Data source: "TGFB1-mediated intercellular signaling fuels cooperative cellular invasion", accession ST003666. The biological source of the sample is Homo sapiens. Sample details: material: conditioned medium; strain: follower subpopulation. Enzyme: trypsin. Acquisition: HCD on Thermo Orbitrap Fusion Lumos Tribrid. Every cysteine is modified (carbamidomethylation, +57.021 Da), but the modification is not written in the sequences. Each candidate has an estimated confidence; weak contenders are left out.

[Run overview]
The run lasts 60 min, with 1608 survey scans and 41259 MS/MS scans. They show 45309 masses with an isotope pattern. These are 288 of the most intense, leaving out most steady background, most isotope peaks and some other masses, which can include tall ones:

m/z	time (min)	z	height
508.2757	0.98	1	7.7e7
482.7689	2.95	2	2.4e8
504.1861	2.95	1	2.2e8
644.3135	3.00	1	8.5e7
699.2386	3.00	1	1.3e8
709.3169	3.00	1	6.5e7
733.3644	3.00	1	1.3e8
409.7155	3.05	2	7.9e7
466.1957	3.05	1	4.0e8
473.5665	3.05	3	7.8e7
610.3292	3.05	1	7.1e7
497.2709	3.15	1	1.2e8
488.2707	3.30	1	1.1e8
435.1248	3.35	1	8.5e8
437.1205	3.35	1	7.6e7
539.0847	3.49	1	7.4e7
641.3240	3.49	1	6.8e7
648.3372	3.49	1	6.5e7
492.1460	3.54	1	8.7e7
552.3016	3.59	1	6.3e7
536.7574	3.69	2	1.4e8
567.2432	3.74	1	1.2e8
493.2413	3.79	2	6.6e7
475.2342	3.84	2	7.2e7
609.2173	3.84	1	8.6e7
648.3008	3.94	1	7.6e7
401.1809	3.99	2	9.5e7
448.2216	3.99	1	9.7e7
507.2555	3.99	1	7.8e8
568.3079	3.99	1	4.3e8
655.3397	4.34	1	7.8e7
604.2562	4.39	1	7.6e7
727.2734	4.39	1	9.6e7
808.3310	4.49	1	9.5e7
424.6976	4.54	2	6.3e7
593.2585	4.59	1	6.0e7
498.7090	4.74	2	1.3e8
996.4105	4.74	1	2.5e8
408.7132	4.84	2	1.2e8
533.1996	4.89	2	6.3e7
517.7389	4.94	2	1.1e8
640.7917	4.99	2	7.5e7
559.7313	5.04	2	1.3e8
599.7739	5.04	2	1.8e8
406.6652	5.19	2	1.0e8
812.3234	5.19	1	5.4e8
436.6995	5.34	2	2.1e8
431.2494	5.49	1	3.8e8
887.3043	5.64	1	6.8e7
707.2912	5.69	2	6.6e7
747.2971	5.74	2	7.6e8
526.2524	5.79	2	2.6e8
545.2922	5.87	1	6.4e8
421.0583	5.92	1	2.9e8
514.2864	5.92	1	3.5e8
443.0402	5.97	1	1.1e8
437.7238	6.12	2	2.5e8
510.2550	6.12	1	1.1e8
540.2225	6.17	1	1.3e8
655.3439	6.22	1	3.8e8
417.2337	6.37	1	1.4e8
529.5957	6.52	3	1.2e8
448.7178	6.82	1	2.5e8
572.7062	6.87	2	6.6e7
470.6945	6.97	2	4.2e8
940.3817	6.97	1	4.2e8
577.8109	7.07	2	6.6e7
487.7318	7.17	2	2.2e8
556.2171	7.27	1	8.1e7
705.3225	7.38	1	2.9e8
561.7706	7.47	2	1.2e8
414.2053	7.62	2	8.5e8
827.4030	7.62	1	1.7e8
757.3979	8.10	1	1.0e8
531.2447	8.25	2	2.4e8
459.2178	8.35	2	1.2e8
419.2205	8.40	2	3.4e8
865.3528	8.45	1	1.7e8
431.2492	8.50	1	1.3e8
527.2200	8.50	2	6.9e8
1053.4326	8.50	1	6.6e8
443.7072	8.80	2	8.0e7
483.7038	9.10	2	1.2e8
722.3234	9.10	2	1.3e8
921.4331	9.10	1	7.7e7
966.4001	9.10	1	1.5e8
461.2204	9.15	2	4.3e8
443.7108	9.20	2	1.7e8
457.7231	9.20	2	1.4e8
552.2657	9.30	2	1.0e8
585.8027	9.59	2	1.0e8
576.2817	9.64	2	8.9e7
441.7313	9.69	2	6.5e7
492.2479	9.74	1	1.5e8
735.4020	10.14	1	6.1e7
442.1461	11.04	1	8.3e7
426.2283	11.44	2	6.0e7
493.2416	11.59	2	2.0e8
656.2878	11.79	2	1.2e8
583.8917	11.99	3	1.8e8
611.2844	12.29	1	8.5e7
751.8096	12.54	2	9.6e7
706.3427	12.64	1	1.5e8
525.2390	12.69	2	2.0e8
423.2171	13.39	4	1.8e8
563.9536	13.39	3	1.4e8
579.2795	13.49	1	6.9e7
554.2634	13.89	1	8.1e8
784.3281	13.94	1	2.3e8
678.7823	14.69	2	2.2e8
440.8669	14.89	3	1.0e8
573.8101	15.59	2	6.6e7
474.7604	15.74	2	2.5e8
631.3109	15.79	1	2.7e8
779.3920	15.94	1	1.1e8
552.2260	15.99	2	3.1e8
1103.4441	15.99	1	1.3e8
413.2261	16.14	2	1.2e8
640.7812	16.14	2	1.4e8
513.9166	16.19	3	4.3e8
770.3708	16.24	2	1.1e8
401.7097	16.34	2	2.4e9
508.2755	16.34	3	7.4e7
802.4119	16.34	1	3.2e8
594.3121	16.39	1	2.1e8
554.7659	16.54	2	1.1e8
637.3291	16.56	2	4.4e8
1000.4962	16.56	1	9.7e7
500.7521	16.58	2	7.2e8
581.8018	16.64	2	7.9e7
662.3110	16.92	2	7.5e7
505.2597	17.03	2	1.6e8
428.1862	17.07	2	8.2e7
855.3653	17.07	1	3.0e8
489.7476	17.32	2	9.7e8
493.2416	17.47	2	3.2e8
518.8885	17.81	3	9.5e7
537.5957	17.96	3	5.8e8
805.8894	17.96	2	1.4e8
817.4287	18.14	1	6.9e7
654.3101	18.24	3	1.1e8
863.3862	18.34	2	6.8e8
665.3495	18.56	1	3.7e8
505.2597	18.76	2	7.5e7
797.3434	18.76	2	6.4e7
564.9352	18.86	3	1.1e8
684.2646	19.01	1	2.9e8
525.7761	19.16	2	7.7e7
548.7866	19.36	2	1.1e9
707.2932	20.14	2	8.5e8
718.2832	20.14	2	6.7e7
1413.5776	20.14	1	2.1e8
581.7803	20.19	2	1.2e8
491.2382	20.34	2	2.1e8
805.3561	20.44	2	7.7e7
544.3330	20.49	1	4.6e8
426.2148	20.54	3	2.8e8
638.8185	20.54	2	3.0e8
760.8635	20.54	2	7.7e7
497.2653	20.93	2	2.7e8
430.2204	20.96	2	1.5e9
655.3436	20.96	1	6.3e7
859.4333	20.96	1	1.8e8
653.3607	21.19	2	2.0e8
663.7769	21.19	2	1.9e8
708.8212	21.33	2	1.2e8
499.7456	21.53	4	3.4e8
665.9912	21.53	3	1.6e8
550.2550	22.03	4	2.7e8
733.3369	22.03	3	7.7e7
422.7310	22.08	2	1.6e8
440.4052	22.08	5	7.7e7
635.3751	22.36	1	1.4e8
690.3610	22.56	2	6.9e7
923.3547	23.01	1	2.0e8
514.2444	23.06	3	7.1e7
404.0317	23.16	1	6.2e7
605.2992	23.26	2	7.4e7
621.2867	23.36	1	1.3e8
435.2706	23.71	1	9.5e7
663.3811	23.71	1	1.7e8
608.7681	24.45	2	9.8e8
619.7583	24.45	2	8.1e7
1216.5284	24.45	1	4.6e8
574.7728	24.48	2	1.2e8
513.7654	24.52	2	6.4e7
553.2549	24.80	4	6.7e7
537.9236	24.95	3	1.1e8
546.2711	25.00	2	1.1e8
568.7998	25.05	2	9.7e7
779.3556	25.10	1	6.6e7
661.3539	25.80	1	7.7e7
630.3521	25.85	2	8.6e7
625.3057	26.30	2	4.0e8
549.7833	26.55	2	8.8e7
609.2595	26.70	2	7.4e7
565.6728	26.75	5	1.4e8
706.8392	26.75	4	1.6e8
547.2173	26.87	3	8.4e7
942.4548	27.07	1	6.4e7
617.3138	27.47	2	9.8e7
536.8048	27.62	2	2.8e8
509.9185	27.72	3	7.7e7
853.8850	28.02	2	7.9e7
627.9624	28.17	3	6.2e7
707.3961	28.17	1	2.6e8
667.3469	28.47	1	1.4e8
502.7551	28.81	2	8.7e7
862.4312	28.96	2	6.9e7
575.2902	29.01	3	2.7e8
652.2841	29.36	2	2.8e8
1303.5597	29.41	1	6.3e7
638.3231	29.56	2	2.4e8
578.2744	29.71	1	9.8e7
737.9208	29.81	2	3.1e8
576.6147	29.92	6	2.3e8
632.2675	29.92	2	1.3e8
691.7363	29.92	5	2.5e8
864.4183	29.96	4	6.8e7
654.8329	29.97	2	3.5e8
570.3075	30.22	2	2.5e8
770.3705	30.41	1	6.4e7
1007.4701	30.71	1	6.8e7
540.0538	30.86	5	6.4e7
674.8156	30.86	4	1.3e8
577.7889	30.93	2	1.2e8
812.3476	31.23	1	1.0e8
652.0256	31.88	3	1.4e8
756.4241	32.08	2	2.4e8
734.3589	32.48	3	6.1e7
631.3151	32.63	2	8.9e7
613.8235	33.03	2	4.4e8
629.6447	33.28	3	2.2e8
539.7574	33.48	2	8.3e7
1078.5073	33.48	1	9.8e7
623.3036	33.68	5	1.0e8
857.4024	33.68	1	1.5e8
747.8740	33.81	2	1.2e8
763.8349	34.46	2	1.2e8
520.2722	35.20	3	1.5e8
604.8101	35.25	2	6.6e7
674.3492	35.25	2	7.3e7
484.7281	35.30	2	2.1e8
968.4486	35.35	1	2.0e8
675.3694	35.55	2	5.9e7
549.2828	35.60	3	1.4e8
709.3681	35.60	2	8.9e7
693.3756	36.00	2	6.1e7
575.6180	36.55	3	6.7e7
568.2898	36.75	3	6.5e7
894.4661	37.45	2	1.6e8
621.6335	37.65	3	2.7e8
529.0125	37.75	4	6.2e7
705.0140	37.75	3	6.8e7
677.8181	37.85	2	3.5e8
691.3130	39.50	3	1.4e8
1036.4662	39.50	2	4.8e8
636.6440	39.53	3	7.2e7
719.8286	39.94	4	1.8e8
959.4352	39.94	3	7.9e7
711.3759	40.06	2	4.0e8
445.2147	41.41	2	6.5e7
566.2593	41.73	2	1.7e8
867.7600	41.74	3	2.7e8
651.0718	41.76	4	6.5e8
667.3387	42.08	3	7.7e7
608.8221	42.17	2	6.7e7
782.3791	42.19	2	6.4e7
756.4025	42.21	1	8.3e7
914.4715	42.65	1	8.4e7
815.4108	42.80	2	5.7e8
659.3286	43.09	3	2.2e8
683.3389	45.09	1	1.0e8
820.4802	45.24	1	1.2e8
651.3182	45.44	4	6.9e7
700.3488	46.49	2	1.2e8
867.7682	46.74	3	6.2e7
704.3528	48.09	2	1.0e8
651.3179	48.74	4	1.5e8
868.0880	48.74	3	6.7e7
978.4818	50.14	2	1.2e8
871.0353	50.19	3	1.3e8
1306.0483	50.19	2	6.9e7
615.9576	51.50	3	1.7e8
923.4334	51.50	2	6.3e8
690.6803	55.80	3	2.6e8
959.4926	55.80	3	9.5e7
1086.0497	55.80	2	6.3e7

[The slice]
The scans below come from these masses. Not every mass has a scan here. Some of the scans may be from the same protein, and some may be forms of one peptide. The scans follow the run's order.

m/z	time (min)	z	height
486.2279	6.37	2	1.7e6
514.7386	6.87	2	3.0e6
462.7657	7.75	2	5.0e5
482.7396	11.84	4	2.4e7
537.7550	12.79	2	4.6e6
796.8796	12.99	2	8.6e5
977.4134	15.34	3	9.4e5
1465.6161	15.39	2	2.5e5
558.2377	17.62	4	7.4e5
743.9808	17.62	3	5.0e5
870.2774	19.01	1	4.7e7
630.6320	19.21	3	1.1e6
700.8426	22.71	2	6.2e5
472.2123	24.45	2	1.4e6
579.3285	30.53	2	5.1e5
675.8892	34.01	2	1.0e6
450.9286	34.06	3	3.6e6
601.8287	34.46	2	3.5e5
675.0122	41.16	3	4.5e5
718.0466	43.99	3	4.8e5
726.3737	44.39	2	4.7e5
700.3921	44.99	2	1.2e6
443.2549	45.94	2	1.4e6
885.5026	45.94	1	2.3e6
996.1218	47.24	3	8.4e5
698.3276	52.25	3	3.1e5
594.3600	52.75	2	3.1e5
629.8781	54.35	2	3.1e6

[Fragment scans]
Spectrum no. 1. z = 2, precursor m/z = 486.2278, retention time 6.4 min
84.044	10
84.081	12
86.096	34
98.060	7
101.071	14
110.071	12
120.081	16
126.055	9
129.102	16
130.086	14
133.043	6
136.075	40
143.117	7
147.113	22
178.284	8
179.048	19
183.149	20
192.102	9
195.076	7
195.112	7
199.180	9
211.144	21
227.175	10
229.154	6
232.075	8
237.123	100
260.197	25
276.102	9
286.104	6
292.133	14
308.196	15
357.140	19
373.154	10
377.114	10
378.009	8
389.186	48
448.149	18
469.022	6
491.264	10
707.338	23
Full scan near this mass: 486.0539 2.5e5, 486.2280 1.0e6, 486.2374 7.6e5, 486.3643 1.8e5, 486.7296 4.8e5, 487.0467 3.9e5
Hits:
1. TYTDCAIK, confident, 98%
Source protein: Collagen alpha-1(VI) chain (COL6A1, P12109)
Ion assignments:
mz,ion
147.11,y1
260.20,y2
491.26,y4
707.34,y6
129.10,y1-H2O
130.09,y1-NH3
237.12,a2
232.08,int. CA
377.11,int. TDC
448.15,int. TDCA
84.08,imm K-NH3
86.10,imm L/I
133.04,imm C(cam)
136.08,imm Y

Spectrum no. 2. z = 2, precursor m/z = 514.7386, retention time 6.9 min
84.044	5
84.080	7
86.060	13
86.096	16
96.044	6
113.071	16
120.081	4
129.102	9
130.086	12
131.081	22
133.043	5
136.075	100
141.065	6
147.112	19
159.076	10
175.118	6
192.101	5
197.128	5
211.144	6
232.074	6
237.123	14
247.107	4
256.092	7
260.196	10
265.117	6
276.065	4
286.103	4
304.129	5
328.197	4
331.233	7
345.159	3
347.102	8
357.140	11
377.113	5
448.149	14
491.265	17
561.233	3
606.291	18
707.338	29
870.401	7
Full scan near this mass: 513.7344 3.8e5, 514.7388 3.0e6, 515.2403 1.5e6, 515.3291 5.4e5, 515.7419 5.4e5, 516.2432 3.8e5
Compared with scan 1, the neutral mass is about 57.02 Da heavier. Recurring here: scan 1's y1, y2, y4 and y6.
Hits:
1. GTYTDCAIK, confident, 99%
Source protein: Collagen alpha-1(VI) chain (COL6A1, P12109)
Ion assignments:
mz,ion
147.11,y1
260.20,y2
331.23,y3
491.27,y4
606.29,y5
707.34,y6
870.40,y7
159.08,b2
129.10,y1-H2O
130.09,y1-NH3
141.07,b2-H2O
304.13,b3-H2O
131.08,a2
232.07,int. CA
237.12,int. TY-CO
247.11,int. TY-H2O
265.12,int. TY
276.07,int. DC
345.16,int. CAI
347.10,int. DCA
377.11,int. TDC
448.15,int. TDCA
84.08,imm K-NH3
86.10,imm L/I
133.04,imm C(cam)
136.08,imm Y

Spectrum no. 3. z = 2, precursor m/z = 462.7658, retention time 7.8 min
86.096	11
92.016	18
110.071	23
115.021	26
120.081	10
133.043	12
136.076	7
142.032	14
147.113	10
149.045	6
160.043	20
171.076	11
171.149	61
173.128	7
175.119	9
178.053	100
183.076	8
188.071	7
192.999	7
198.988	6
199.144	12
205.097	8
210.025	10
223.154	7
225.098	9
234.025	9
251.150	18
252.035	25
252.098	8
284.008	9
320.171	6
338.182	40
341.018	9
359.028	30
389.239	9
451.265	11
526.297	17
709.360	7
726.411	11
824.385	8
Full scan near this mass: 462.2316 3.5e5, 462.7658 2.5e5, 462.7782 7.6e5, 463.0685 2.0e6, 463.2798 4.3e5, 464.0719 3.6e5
Hits:
1. SHILEGLR, unlikely, 30%
2. anything else, likely, 70%
Source protein: Nck-associated protein 5 (NCKAP5, O14513), if the peptide is right
Ion assignments:
mz,ion
175.12,y1
225.10,b2
338.18,b3
451.27,b4
320.17,b3-H2O
86.10,imm L/I
110.07,imm H

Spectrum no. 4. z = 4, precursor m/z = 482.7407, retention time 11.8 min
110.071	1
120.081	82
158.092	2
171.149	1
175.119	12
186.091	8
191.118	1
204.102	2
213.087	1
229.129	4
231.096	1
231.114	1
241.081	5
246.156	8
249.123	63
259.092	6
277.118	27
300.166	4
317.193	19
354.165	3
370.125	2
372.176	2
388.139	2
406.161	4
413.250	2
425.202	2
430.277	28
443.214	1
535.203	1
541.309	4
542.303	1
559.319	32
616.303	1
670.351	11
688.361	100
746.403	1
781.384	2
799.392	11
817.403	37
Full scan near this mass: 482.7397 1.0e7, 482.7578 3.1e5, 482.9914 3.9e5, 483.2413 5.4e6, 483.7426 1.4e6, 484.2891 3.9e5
Hits:
1. VVQYSHSQMQEHVSLR, unlikely, 35%
2. anything else, likely, 65%
Source protein: Collagen alpha-1(VI) chain (COL6A1, P12109), if the peptide is right
Ion assignments:
mz,ion
175.12,y1
158.09,y1-NH3
171.15,a2
110.07,imm H

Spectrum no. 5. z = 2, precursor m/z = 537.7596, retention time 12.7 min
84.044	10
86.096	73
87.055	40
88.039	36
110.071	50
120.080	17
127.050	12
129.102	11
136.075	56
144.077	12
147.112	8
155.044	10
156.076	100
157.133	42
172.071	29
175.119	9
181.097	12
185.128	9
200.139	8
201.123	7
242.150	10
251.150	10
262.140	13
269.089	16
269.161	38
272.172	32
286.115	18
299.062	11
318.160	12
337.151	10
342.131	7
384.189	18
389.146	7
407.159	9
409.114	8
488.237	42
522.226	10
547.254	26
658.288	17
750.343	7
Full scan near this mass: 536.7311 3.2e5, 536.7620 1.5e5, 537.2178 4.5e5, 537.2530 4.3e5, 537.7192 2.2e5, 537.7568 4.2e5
Hits:
1. ALECLPEDK, possible, 60%
2. anything else, possible, 40%
Source protein: Ubiquitin-like modifier-activating enzyme 1 (UBA1, P22314), if the peptide is right
Ion assignments:
mz,ion
147.11,y1
262.14,y2
488.24,y4
185.13,b2
129.10,y1-H2O
157.13,a2
342.13,int. PED
84.04,imm E-H2O
86.10,imm L/I
88.04,imm D

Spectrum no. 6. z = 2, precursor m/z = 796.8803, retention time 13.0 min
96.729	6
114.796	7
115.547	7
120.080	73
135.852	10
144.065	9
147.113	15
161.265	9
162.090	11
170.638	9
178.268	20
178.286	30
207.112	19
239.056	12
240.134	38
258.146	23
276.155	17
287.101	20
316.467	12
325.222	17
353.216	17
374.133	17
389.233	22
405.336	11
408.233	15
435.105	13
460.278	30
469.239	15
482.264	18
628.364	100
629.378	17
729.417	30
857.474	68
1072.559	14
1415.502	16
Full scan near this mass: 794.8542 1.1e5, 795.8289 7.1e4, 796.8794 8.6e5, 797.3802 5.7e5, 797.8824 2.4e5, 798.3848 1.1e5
Hits:
1. FSDGNSQGATPAAIEK, confident, 99%
Source protein: Collagen alpha-1(VI) chain (COL6A1, P12109)
Ion assignments:
mz,ion
147.11,y1
276.16,y2
389.23,y3
460.28,y4
628.36,y6
729.42,y7
857.47,y9
1072.56,y11
258.15,y2-H2O
207.11,a2
240.13,int. PAA
287.10,int. DGN
353.22,int. PAAI
374.13,int. SDGN
482.26,int. PAAIE
120.08,imm F

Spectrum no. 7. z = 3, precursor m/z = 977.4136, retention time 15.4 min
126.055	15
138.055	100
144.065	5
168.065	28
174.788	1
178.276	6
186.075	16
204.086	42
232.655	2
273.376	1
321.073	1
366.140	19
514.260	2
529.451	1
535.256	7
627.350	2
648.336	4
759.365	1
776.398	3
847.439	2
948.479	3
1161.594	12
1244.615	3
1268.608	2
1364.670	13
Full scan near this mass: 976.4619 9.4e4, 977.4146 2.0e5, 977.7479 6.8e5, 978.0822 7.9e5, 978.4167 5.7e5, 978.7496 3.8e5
Hits:
1. NVTAQICIDK plus an N-glycan near 1769 Da; its composition is open, probable, 90%
Source protein: Collagen alpha-1(VI) chain (COL6A1, P12109)
Ion assignments:
mz,ion
535.26,y4
648.34,y5
776.40,y6
847.44,y7
948.48,y8
514.26,b5
627.35,b6
759.37,y6-NH3
138.06,oxonium HexNAc fragment
144.07,oxonium HexNAc fragment
168.07,oxonium HexNAc-2H2O
186.08,oxonium HexNAc-H2O
204.09,oxonium HexNAc
366.14,oxonium HexHexNAc
1161.59,Y0
1364.67,Y1

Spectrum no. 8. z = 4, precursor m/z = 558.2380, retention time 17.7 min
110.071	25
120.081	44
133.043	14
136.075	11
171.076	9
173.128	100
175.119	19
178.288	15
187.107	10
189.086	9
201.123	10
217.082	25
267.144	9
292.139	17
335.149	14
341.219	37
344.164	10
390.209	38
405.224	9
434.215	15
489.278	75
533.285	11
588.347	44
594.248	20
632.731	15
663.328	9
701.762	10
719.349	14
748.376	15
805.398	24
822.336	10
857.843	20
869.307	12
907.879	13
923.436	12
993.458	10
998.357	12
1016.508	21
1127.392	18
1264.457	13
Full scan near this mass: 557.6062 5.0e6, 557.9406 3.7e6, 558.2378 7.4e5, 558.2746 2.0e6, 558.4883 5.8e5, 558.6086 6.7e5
Hits:
1. SLTDVALEHHEECDCVCR, confident, 99%
Source protein: Platelet-derived growth factor C (PDGFC, Q9NRA1)
Ion assignments:
mz,ion
175.12,y1
335.15,y2
434.22,y3
594.25,y4
869.31,y6
998.36,y7
1127.39,y8
1264.46,y9
632.73,y9^2+
822.34,y12^2+
857.84,y13^2+
201.12,b2
173.13,a2
110.07,imm H
133.04,imm C(cam)
Likely also present: PGHLQEGFGCVVTNR/3 at m/z 557.61, with b3 292.14, y3 390.21, b4 405.22, y4 489.28, b5 533.29, y5 588.35, b7 719.35, y6 748.38, y7 805.40, b9 923.44

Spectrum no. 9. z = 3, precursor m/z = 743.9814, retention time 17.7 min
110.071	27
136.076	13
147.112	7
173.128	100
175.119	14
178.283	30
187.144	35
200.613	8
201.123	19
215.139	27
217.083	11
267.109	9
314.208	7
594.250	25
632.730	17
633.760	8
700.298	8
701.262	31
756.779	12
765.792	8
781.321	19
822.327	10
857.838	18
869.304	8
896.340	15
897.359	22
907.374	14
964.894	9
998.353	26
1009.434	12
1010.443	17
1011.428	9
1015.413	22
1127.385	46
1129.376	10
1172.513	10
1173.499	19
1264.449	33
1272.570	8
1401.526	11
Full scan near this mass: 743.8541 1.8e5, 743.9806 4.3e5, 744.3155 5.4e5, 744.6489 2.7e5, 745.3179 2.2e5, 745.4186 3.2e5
Same neutral mass as scan 8, in a different charge state and at about the same time. Recurring here: scan 8's y4, y6, y7, y8, y9, y9^2+, y12^2+ and y13^2+.
Hits:
1. SLTDVALEHHEECDCVCR, confident, 99%
Source protein: Platelet-derived growth factor C (PDGFC, Q9NRA1)
Ion assignments:
mz,ion
175.12,y1
594.25,y4
869.30,y6
998.35,y7
1127.39,y8
1264.45,y9
632.73,y9^2+
1401.53,y10
701.26,y10^2+
765.79,y11^2+
822.33,y12^2+
857.84,y13^2+
907.37,y14^2+
964.89,y15^2+
1015.41,y16^2+
201.12,b2
756.78,y11-H2O^2+
173.13,a2
187.14,int. LT-CO
215.14,int. LT
217.08,int. TD
267.11,int. EH
110.07,imm H

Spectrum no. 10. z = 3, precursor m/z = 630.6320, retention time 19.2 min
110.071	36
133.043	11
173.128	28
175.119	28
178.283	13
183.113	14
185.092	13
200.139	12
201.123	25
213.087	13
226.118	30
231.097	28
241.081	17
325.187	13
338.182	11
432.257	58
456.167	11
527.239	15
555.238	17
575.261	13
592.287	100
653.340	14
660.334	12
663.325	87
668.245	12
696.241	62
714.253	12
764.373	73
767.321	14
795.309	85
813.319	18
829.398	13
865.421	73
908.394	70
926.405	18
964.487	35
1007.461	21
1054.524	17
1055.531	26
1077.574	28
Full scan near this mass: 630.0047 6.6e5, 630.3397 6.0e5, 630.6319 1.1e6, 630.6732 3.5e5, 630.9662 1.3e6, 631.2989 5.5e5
Hits:
1. EEGCTHVIVTTACGSLR, confident, 99%
Source protein: S-methyl-5'-thioadenosine phosphorylase (MTAP, Q13126)
Ion assignments:
mz,ion
175.12,y1
432.26,y4
592.29,y5
663.33,y6
764.37,y7
865.42,y8
964.49,y9
1077.57,y10
714.25,b6
813.32,b7
926.41,b8
575.26,y5-NH3
241.08,b2-H2O
696.24,b6-H2O
795.31,b7-H2O
908.39,b8-H2O
1007.46,b9-H2O
231.10,a2
173.13,int. VT-CO
183.11,int. VT-H2O
201.12,int. VT
338.18,int. THV
456.17,int. GCTH
110.07,imm H
133.04,imm C(cam)

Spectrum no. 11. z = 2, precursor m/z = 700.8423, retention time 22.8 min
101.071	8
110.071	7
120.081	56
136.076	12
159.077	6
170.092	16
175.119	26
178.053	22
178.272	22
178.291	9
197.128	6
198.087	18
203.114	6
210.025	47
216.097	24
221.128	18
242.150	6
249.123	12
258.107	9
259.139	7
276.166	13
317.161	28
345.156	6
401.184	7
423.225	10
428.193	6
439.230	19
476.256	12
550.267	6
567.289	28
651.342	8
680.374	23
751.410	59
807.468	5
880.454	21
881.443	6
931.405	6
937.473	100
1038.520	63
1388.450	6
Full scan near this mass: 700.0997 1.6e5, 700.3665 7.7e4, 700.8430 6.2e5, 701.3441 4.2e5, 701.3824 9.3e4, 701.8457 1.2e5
Hits:
1. GGTFTGEALQYTR, confident, 99%
Source protein: Collagen alpha-1(VI) chain (COL6A1, P12109)
Ion assignments:
mz,ion
175.12,y1
276.17,y2
439.23,y3
567.29,y4
680.37,y5
751.41,y6
880.45,y7
937.47,y8
1038.52,y9
216.10,b3
259.14,y2-NH3
550.27,y4-NH3
198.09,b3-H2O
345.16,b4-H2O
159.08,int. GT
221.13,int. TF-CO
242.15,int. LQ
249.12,int. TF
258.11,int. GEA
101.07,imm Q
120.08,imm F
136.08,imm Y

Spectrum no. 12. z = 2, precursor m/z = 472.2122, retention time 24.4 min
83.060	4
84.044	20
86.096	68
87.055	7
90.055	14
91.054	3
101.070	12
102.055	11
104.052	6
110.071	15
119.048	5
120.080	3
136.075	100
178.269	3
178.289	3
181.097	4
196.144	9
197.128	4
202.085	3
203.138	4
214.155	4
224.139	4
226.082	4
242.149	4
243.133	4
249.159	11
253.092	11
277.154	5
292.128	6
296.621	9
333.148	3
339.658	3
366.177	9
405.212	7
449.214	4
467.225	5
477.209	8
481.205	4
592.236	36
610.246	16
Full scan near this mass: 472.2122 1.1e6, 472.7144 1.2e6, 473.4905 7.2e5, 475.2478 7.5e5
Hits:
1. EDLHDMLA, probable, 95%
Source protein: Myosin regulatory light chain 12A (MYL12A, P19105) (or a close relative)
Ion assignments:
mz,ion
90.06,y1
203.14,y2
449.21,y4
610.25,b5
477.21,b4-H2O
592.24,b5-H2O
296.62,b5-H2O^2+
102.06,a1
253.09,int. HD
366.18,int. DLH
481.21,int. DLHD
84.04,imm E-H2O
86.10,imm L/I
104.05,imm M
110.07,imm H

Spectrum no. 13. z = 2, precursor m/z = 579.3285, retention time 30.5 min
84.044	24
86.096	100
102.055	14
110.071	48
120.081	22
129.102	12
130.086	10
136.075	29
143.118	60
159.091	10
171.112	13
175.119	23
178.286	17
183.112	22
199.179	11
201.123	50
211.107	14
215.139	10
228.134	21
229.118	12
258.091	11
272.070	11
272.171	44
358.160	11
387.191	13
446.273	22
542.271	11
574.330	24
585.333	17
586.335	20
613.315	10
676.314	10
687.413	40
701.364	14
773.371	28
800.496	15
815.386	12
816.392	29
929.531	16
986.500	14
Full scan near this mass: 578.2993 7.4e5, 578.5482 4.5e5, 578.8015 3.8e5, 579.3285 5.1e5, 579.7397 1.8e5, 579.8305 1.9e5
Hits:
1. EVEIIQGLTR, confident, 99%
Source protein: Collagen alpha-1(VI) chain (COL6A1, P12109)
Ion assignments:
mz,ion
175.12,y1
446.27,y4
574.33,y5
687.41,y6
800.50,y7
929.53,y8
229.12,b2
358.16,b3
211.11,b2-H2O
102.06,a1
201.12,a2
84.04,imm E-H2O
86.10,imm L/I

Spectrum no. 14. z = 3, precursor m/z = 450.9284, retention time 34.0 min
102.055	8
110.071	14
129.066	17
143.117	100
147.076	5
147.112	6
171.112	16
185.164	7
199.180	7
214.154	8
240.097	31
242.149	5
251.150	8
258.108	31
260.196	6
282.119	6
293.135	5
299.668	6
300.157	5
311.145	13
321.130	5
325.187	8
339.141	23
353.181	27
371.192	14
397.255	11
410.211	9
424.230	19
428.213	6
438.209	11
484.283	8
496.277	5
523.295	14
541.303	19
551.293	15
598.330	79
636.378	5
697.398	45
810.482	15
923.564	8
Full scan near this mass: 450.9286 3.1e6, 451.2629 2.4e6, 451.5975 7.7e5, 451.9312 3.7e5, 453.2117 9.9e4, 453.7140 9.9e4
Hits:
1. GLEQLLVGGSHLK, confident, 99%
Source protein: Collagen alpha-1(VI) chain (COL6A1, P12109)
Ion assignments:
mz,ion
147.11,y1
260.20,y2
397.26,y3
484.28,y4
598.33,y6
299.67,y6^2+
697.40,y7
923.56,y9
171.11,b2
300.16,b3
428.21,b4
143.12,a2
214.15,int. QL-CO
240.10,int. EQ-H2O
242.15,int. QL
251.15,int. HL
258.11,int. EQ
282.12,int. GSH
339.14,int. GGSH
353.18,int. LEQ-H2O
371.19,int. LEQ
102.06,imm E
110.07,imm H

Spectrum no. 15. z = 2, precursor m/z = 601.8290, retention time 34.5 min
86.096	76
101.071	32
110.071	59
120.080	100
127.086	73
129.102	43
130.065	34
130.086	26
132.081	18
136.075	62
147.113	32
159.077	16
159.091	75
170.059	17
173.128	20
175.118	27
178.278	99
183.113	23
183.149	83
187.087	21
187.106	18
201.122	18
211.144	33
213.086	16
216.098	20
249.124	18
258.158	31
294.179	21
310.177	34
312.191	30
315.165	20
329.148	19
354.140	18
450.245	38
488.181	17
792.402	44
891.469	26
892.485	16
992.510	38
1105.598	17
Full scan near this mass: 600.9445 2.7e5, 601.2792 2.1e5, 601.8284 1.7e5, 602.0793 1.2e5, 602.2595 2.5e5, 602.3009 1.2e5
Hits:
1. PLTVNLDFQR, confident, 99%
Source protein: Acid ceramidase (ASAH1, Q13510)
Ion assignments:
mz,ion
175.12,y1
450.25,y3
792.40,y6
891.47,y7
992.51,y8
1105.60,y9
211.14,b2
312.19,b3
294.18,b3-H2O
183.15,a2
315.17,int. TVN
86.10,imm L/I
101.07,imm Q
120.08,imm F

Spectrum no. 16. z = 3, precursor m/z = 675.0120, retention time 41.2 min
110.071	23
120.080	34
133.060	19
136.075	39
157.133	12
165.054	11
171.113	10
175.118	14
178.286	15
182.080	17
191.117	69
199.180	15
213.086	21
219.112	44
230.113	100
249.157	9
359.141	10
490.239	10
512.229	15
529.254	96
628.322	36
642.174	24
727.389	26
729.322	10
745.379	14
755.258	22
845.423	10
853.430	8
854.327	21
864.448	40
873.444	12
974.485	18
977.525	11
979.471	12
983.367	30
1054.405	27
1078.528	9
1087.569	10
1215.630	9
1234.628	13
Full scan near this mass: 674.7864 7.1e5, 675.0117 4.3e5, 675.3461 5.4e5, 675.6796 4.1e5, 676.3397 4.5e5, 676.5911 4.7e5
Hits:
1. AFVPTCIEQIHVVPPCR, confident, 99%
Source protein: Frizzled-6 (FZD6, O60353)
Ion assignments:
mz,ion
175.12,y1
529.25,y4
628.32,y5
727.39,y6
864.45,y7
977.53,y8
1234.63,y10
853.43,y14^2+
219.11,b2
512.23,y4-NH3
745.38,y12-H2O^2+
191.12,a2
729.32,int. PTCIEQ
110.07,imm H
120.08,imm F
Likely also present: IIGAVDQIQLTQAQLEER/3 at m/z 675.70, with y7 873.44, y8 974.49, y9 1087.57, y10 1215.63

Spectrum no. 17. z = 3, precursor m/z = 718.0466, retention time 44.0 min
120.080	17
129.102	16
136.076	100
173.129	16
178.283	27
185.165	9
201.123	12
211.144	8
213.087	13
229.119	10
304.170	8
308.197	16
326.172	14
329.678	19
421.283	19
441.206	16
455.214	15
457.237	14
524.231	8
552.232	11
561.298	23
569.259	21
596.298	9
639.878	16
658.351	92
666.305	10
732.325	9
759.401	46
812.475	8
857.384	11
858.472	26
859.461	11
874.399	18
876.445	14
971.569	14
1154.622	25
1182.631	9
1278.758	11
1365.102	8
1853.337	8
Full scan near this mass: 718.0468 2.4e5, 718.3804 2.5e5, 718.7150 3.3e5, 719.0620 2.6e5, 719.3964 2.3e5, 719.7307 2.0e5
Hits:
1. AAYPDLENPPLLVTPSQQAK, probable, 90%
Source protein: Arginine--tRNA ligase, cytoplasmic (RARS1, P54136)
Ion assignments:
mz,ion
561.30,y5
658.35,y6
329.68,y6^2+
759.40,y7
858.47,y8
971.57,y9
1278.76,y12
639.88,y12^2+
874.40,b8
129.10,y1-H2O
201.12,y2-NH3
457.24,y4-NH3
857.38,b8-NH3
211.14,int. PL
213.09,int. PD
229.12,int. DL
308.20,int. PPL
326.17,int. PDL
421.28,int. PPLL
455.21,int. PDLE
569.26,int. PDLEN
136.08,imm Y

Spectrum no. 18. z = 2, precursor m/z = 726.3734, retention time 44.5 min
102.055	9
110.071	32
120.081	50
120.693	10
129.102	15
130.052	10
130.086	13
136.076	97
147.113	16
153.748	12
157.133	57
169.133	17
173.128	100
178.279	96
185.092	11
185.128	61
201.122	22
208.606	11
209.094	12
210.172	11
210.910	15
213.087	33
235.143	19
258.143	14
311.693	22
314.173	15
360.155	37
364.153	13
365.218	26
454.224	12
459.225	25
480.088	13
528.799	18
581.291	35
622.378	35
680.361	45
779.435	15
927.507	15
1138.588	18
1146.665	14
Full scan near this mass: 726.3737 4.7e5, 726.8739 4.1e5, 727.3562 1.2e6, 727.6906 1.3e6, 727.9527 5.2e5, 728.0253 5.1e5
Hits:
1. LAEPDFVVTDFAK, confident, 99%
Source protein: Ubiquitin-like modifier-activating enzyme 1 (UBA1, P22314)
Ion assignments:
mz,ion
147.11,y1
365.22,y3
581.29,y5
680.36,y6
779.44,y7
1138.59,y10
185.13,b2
314.17,b3
129.10,y1-H2O
130.09,y1-NH3
201.12,y2-NH3
157.13,a2
360.16,int. PDF
364.15,int. TDF
459.23,int. PDFV
102.06,imm E
120.08,imm F

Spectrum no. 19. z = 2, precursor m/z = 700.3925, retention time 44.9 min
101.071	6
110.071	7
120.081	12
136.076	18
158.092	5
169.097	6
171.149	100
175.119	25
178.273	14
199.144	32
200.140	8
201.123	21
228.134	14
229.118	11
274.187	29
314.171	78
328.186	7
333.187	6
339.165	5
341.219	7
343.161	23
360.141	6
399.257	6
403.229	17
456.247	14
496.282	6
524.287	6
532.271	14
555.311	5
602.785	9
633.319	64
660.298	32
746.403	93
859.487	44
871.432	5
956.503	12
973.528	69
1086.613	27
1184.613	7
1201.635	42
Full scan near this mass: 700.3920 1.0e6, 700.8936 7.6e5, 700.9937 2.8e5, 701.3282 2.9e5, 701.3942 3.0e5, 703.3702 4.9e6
Hits:
1. VVDLNLLTEEVR, confident, 99%
Source protein: Platelet-derived growth factor C (PDGFC, Q9NRA1)
Ion assignments:
mz,ion
175.12,y1
274.19,y2
403.23,y3
532.27,y4
633.32,y5
746.40,y6
859.49,y7
973.53,y8
1086.61,y9
1201.64,y10
199.14,b2
314.17,b3
158.09,y1-NH3
956.50,y8-NH3
1184.61,y10-NH3
171.15,a2
200.14,int. LN-CO
201.12,int. DL-CO
228.13,int. LN
229.12,int. DL
328.19,int. VDL
341.22,int. LNL
343.16,int. DLN
360.14,int. TEE
456.25,int. DLNL

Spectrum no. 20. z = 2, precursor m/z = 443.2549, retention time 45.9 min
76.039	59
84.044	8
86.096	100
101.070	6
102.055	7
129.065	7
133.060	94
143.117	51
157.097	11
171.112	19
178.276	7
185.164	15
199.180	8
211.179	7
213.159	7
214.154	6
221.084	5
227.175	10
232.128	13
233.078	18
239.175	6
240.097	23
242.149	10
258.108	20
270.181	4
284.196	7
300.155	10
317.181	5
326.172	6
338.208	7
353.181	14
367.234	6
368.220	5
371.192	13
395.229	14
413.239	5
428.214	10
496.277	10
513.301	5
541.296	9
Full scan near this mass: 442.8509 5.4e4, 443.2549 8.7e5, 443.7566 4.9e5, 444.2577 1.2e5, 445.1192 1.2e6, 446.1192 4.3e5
Against scan 14, this peptide measures about 465.27 Da lighter. The peaks in common include scan 14's b2, b3 and b4. Moved by the same mass: that scan's y6 to 133.06 (y2 here), y7 to 232.13 (y3 here).
Hits:
1. GLEQLLVGG, confident, 99%
Source protein: Collagen alpha-1(VI) chain (COL6A1, P12109)
Ion assignments:
mz,ion
76.04,y1
133.06,y2
232.13,y3
171.11,b2
300.16,b3
428.21,b4
541.30,b5
143.12,a2
513.30,a5
157.10,int. VG
185.16,int. LV-CO
199.18,int. LL-CO
213.16,int. LV
214.15,int. QL-CO
227.18,int. LL
240.10,int. EQ-H2O
242.15,int. QL
258.11,int. EQ
270.18,int. LVG
353.18,int. LEQ-H2O
371.19,int. LEQ
84.04,imm E-H2O
86.10,imm L/I
101.07,imm Q
102.06,imm E

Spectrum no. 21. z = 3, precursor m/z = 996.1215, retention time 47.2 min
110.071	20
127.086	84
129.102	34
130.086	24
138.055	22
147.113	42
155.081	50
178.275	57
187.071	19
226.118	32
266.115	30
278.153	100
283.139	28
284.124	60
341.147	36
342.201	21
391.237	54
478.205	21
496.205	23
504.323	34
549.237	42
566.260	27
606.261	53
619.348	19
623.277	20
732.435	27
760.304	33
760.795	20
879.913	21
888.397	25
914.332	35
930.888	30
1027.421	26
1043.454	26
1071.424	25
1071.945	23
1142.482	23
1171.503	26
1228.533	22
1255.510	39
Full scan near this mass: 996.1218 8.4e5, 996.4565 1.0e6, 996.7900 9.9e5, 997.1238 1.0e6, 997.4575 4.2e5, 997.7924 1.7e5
Hits:
1. GPEGPQGP(+15.99)P(+15.99)GHQGP(+15.99)P(+15.99)GPDECEILDIIMK, unlikely, 30%
2. GPEGPQGP(+15.99)P(+15.99)GHQGPP(+15.99)GP(+15.99)DECEILDIIMK, unlikely, 30%
3. GPEGPQGPP(+15.99)GH(+15.99)QGP(+15.99)P(+15.99)GPDECEILDIIMK, unlikely, 5%
4. GPEGPQGPP(+15.99)GH(+15.99)QGPP(+15.99)GP(+15.99)DECEILDIIMK, unlikely, 5%
5. anything else, unlikely, 30%
Same sequence; the site is what is uncertain.
Source protein: Collagen alpha-1(VI) chain (COL6A1, P12109), if the peptide is right
Ion assignments (first sequence):
mz,ion
147.11,y1
278.15,y2
391.24,y3
504.32,y4
619.35,y5
732.44,y6
879.91,y15^2+
155.08,b2
284.12,b3
341.15,b4
566.26,b6
623.28,b7
1043.45,b11
1171.50,b12
1228.53,b13
1071.42,b21^2+
129.10,y1-H2O
130.09,y1-NH3
266.12,b3-H2O
127.09,a2
187.07,int. EG
226.12,int. PQ
283.14,int. GPQ
342.20,int. ILD
496.21,int. P(+15.99)P(+15.99)GPD
606.26,int. P(+15.99)P(+15.99)GHQG
110.07,imm H

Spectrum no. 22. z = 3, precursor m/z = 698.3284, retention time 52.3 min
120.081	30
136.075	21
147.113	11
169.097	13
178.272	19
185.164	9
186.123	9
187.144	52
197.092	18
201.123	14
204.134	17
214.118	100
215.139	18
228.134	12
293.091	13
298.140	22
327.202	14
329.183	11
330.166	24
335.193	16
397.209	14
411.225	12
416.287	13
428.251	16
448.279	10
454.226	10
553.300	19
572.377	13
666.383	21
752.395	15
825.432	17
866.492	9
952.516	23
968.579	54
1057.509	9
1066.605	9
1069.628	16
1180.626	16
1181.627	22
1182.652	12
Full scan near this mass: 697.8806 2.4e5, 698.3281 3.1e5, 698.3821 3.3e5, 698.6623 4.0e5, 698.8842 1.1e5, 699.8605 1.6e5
Hits:
1. TSQENISFETMYDVLSTK, probable, 90%
Source protein: Acid ceramidase (ASAH1, Q13510)
Ion assignments:
mz,ion
147.11,y1
335.19,y3
448.28,y4
825.43,y7
1057.51,y9
120.08,imm F
136.08,imm Y

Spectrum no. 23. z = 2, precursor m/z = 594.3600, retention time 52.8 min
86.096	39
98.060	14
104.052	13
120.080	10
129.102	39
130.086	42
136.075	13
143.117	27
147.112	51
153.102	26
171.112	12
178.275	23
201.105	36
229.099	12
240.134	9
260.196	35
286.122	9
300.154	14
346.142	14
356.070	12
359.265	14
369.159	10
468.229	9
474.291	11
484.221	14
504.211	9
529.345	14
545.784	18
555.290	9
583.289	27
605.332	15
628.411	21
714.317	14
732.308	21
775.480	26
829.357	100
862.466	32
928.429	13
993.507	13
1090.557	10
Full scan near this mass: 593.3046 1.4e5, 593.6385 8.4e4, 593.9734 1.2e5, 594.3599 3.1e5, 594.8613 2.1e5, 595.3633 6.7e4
Hits:
1. GIEIFVVVVGR, confident, 99%
Source protein: Collagen alpha-1(VI) chain (COL6A1, P12109)
Ion assignments:
mz,ion
529.35,y5
628.41,y6
775.48,y7
171.11,b2
300.15,b3
153.10,b2-H2O
143.12,a2
86.10,imm L/I
120.08,imm F

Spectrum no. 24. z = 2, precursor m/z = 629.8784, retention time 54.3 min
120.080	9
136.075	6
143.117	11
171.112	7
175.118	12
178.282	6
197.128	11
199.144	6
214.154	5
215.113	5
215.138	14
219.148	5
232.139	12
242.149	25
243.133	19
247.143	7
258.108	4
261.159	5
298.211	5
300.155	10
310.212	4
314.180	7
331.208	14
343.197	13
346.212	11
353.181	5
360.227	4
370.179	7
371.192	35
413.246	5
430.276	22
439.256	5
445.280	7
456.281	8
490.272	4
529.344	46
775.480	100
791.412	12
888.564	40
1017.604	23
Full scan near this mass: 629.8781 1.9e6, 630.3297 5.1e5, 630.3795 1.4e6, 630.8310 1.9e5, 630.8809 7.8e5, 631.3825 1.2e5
Relative to scan 23, this peptide measures about 71.04 Da heavier. The peaks in common include scan 23's y5 and y7. Shifted by that mass: scan 23's b2 to 242.15 (b3 here), b3 to 371.19 (b4 here).
Hits:
1. AGIEIFVVVVGR, confident, 99%
Source protein: Collagen alpha-1(VI) chain (COL6A1, P12109)
Ion assignments:
mz,ion
175.12,y1
232.14,y2
331.21,y3
430.28,y4
529.34,y5
775.48,y7
888.56,y8
1017.60,y9
242.15,b3
371.19,b4
215.11,y2-NH3
314.18,y3-NH3
413.25,y4-NH3
353.18,b4-H2O
214.15,a3
343.20,a4
143.12,int. GI-CO
171.11,int. GI
199.14,int. VV
215.14,int. IE-CO
219.15,int. FV-CO
243.13,int. IE
247.14,int. FV
261.16,int. IF
298.21,int. VVV
300.16,int. GIE
346.21,int. FVV
360.23,int. IFV
445.28,int. FVVV
120.08,imm F

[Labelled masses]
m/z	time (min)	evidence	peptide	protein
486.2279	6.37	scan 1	TYTDCAIK	COL6A1
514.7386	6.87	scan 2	GTYTDCAIK	COL6A1
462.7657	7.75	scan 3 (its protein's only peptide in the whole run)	SHILEGLR (only a guess)	NCKAP5, if the peptide is right (rests on one peptide)
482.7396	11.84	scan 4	VVQYSHSQMQEHVSLR (only a guess)	COL6A1, if the peptide is right
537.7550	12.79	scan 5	ALECLPEDK (uncertain)	UBA1, if the peptide is right
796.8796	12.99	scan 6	FSDGNSQGATPAAIEK	COL6A1
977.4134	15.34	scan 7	NVTAQICIDK plus an N-glycan near 1769 Da; its composition is open	COL6A1
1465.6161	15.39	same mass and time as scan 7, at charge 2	NVTAQICIDK with an N-glycan of about 1769 Da, composition not settled	COL6A1
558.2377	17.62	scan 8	SLTDVALEHHEECDCVCR	PDGFC
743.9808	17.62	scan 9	SLTDVALEHHEECDCVCR	PDGFC
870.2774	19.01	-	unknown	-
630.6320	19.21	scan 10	EEGCTHVIVTTACGSLR	MTAP
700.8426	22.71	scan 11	GGTFTGEALQYTR	COL6A1
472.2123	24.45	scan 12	EDLHDMLA	MYL12A (or a close relative)
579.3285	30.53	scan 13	EVEIIQGLTR	COL6A1
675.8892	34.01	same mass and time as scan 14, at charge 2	GLEQLLVGGSHLK	COL6A1
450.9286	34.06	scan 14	GLEQLLVGGSHLK	COL6A1
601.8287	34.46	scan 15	PLTVNLDFQR	ASAH1
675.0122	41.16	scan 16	AFVPTCIEQIHVVPPCR	FZD6
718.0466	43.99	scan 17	AAYPDLENPPLLVTPSQQAK	RARS1
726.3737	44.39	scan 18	LAEPDFVVTDFAK	UBA1
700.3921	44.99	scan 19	VVDLNLLTEEVR	PDGFC
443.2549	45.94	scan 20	GLEQLLVGG	COL6A1
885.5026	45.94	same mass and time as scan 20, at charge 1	GLEQLLVGG	COL6A1
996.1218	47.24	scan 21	GPEGPQGP(+15.99)P(+15.99)GHQGP(+15.99)P(+15.99)GPDECEILDIIMK (only a guess)	COL6A1, if the peptide is right
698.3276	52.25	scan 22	TSQENISFETMYDVLSTK	ASAH1
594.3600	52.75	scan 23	GIEIFVVVVGR	COL6A1
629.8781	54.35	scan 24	AGIEIFVVVVGR	COL6A1

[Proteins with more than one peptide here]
- Scans 1, 2, 6, 7, 11, 13, 14, 20, 23 and 24: 10 peptides of Collagen alpha-1(VI) chain (COL6A1, P12109). These scans cover residues 96-105, 126-134, 136-148, 699-711, 804-813, 942-957 and 965-976 of its 1028 residues. Scans 4 and 21 may belong here too.
- Scans 8, 9 and 19: 2 peptides of Platelet-derived growth factor C (PDGFC, Q9NRA1). These scans cover residues 235-246 and 323-340 of its 345 residues.
- Scans 15 and 22: 2 peptides of Acid ceramidase (ASAH1, Q13510). These scans cover residues 184-193 and 344-361 of its 395 residues.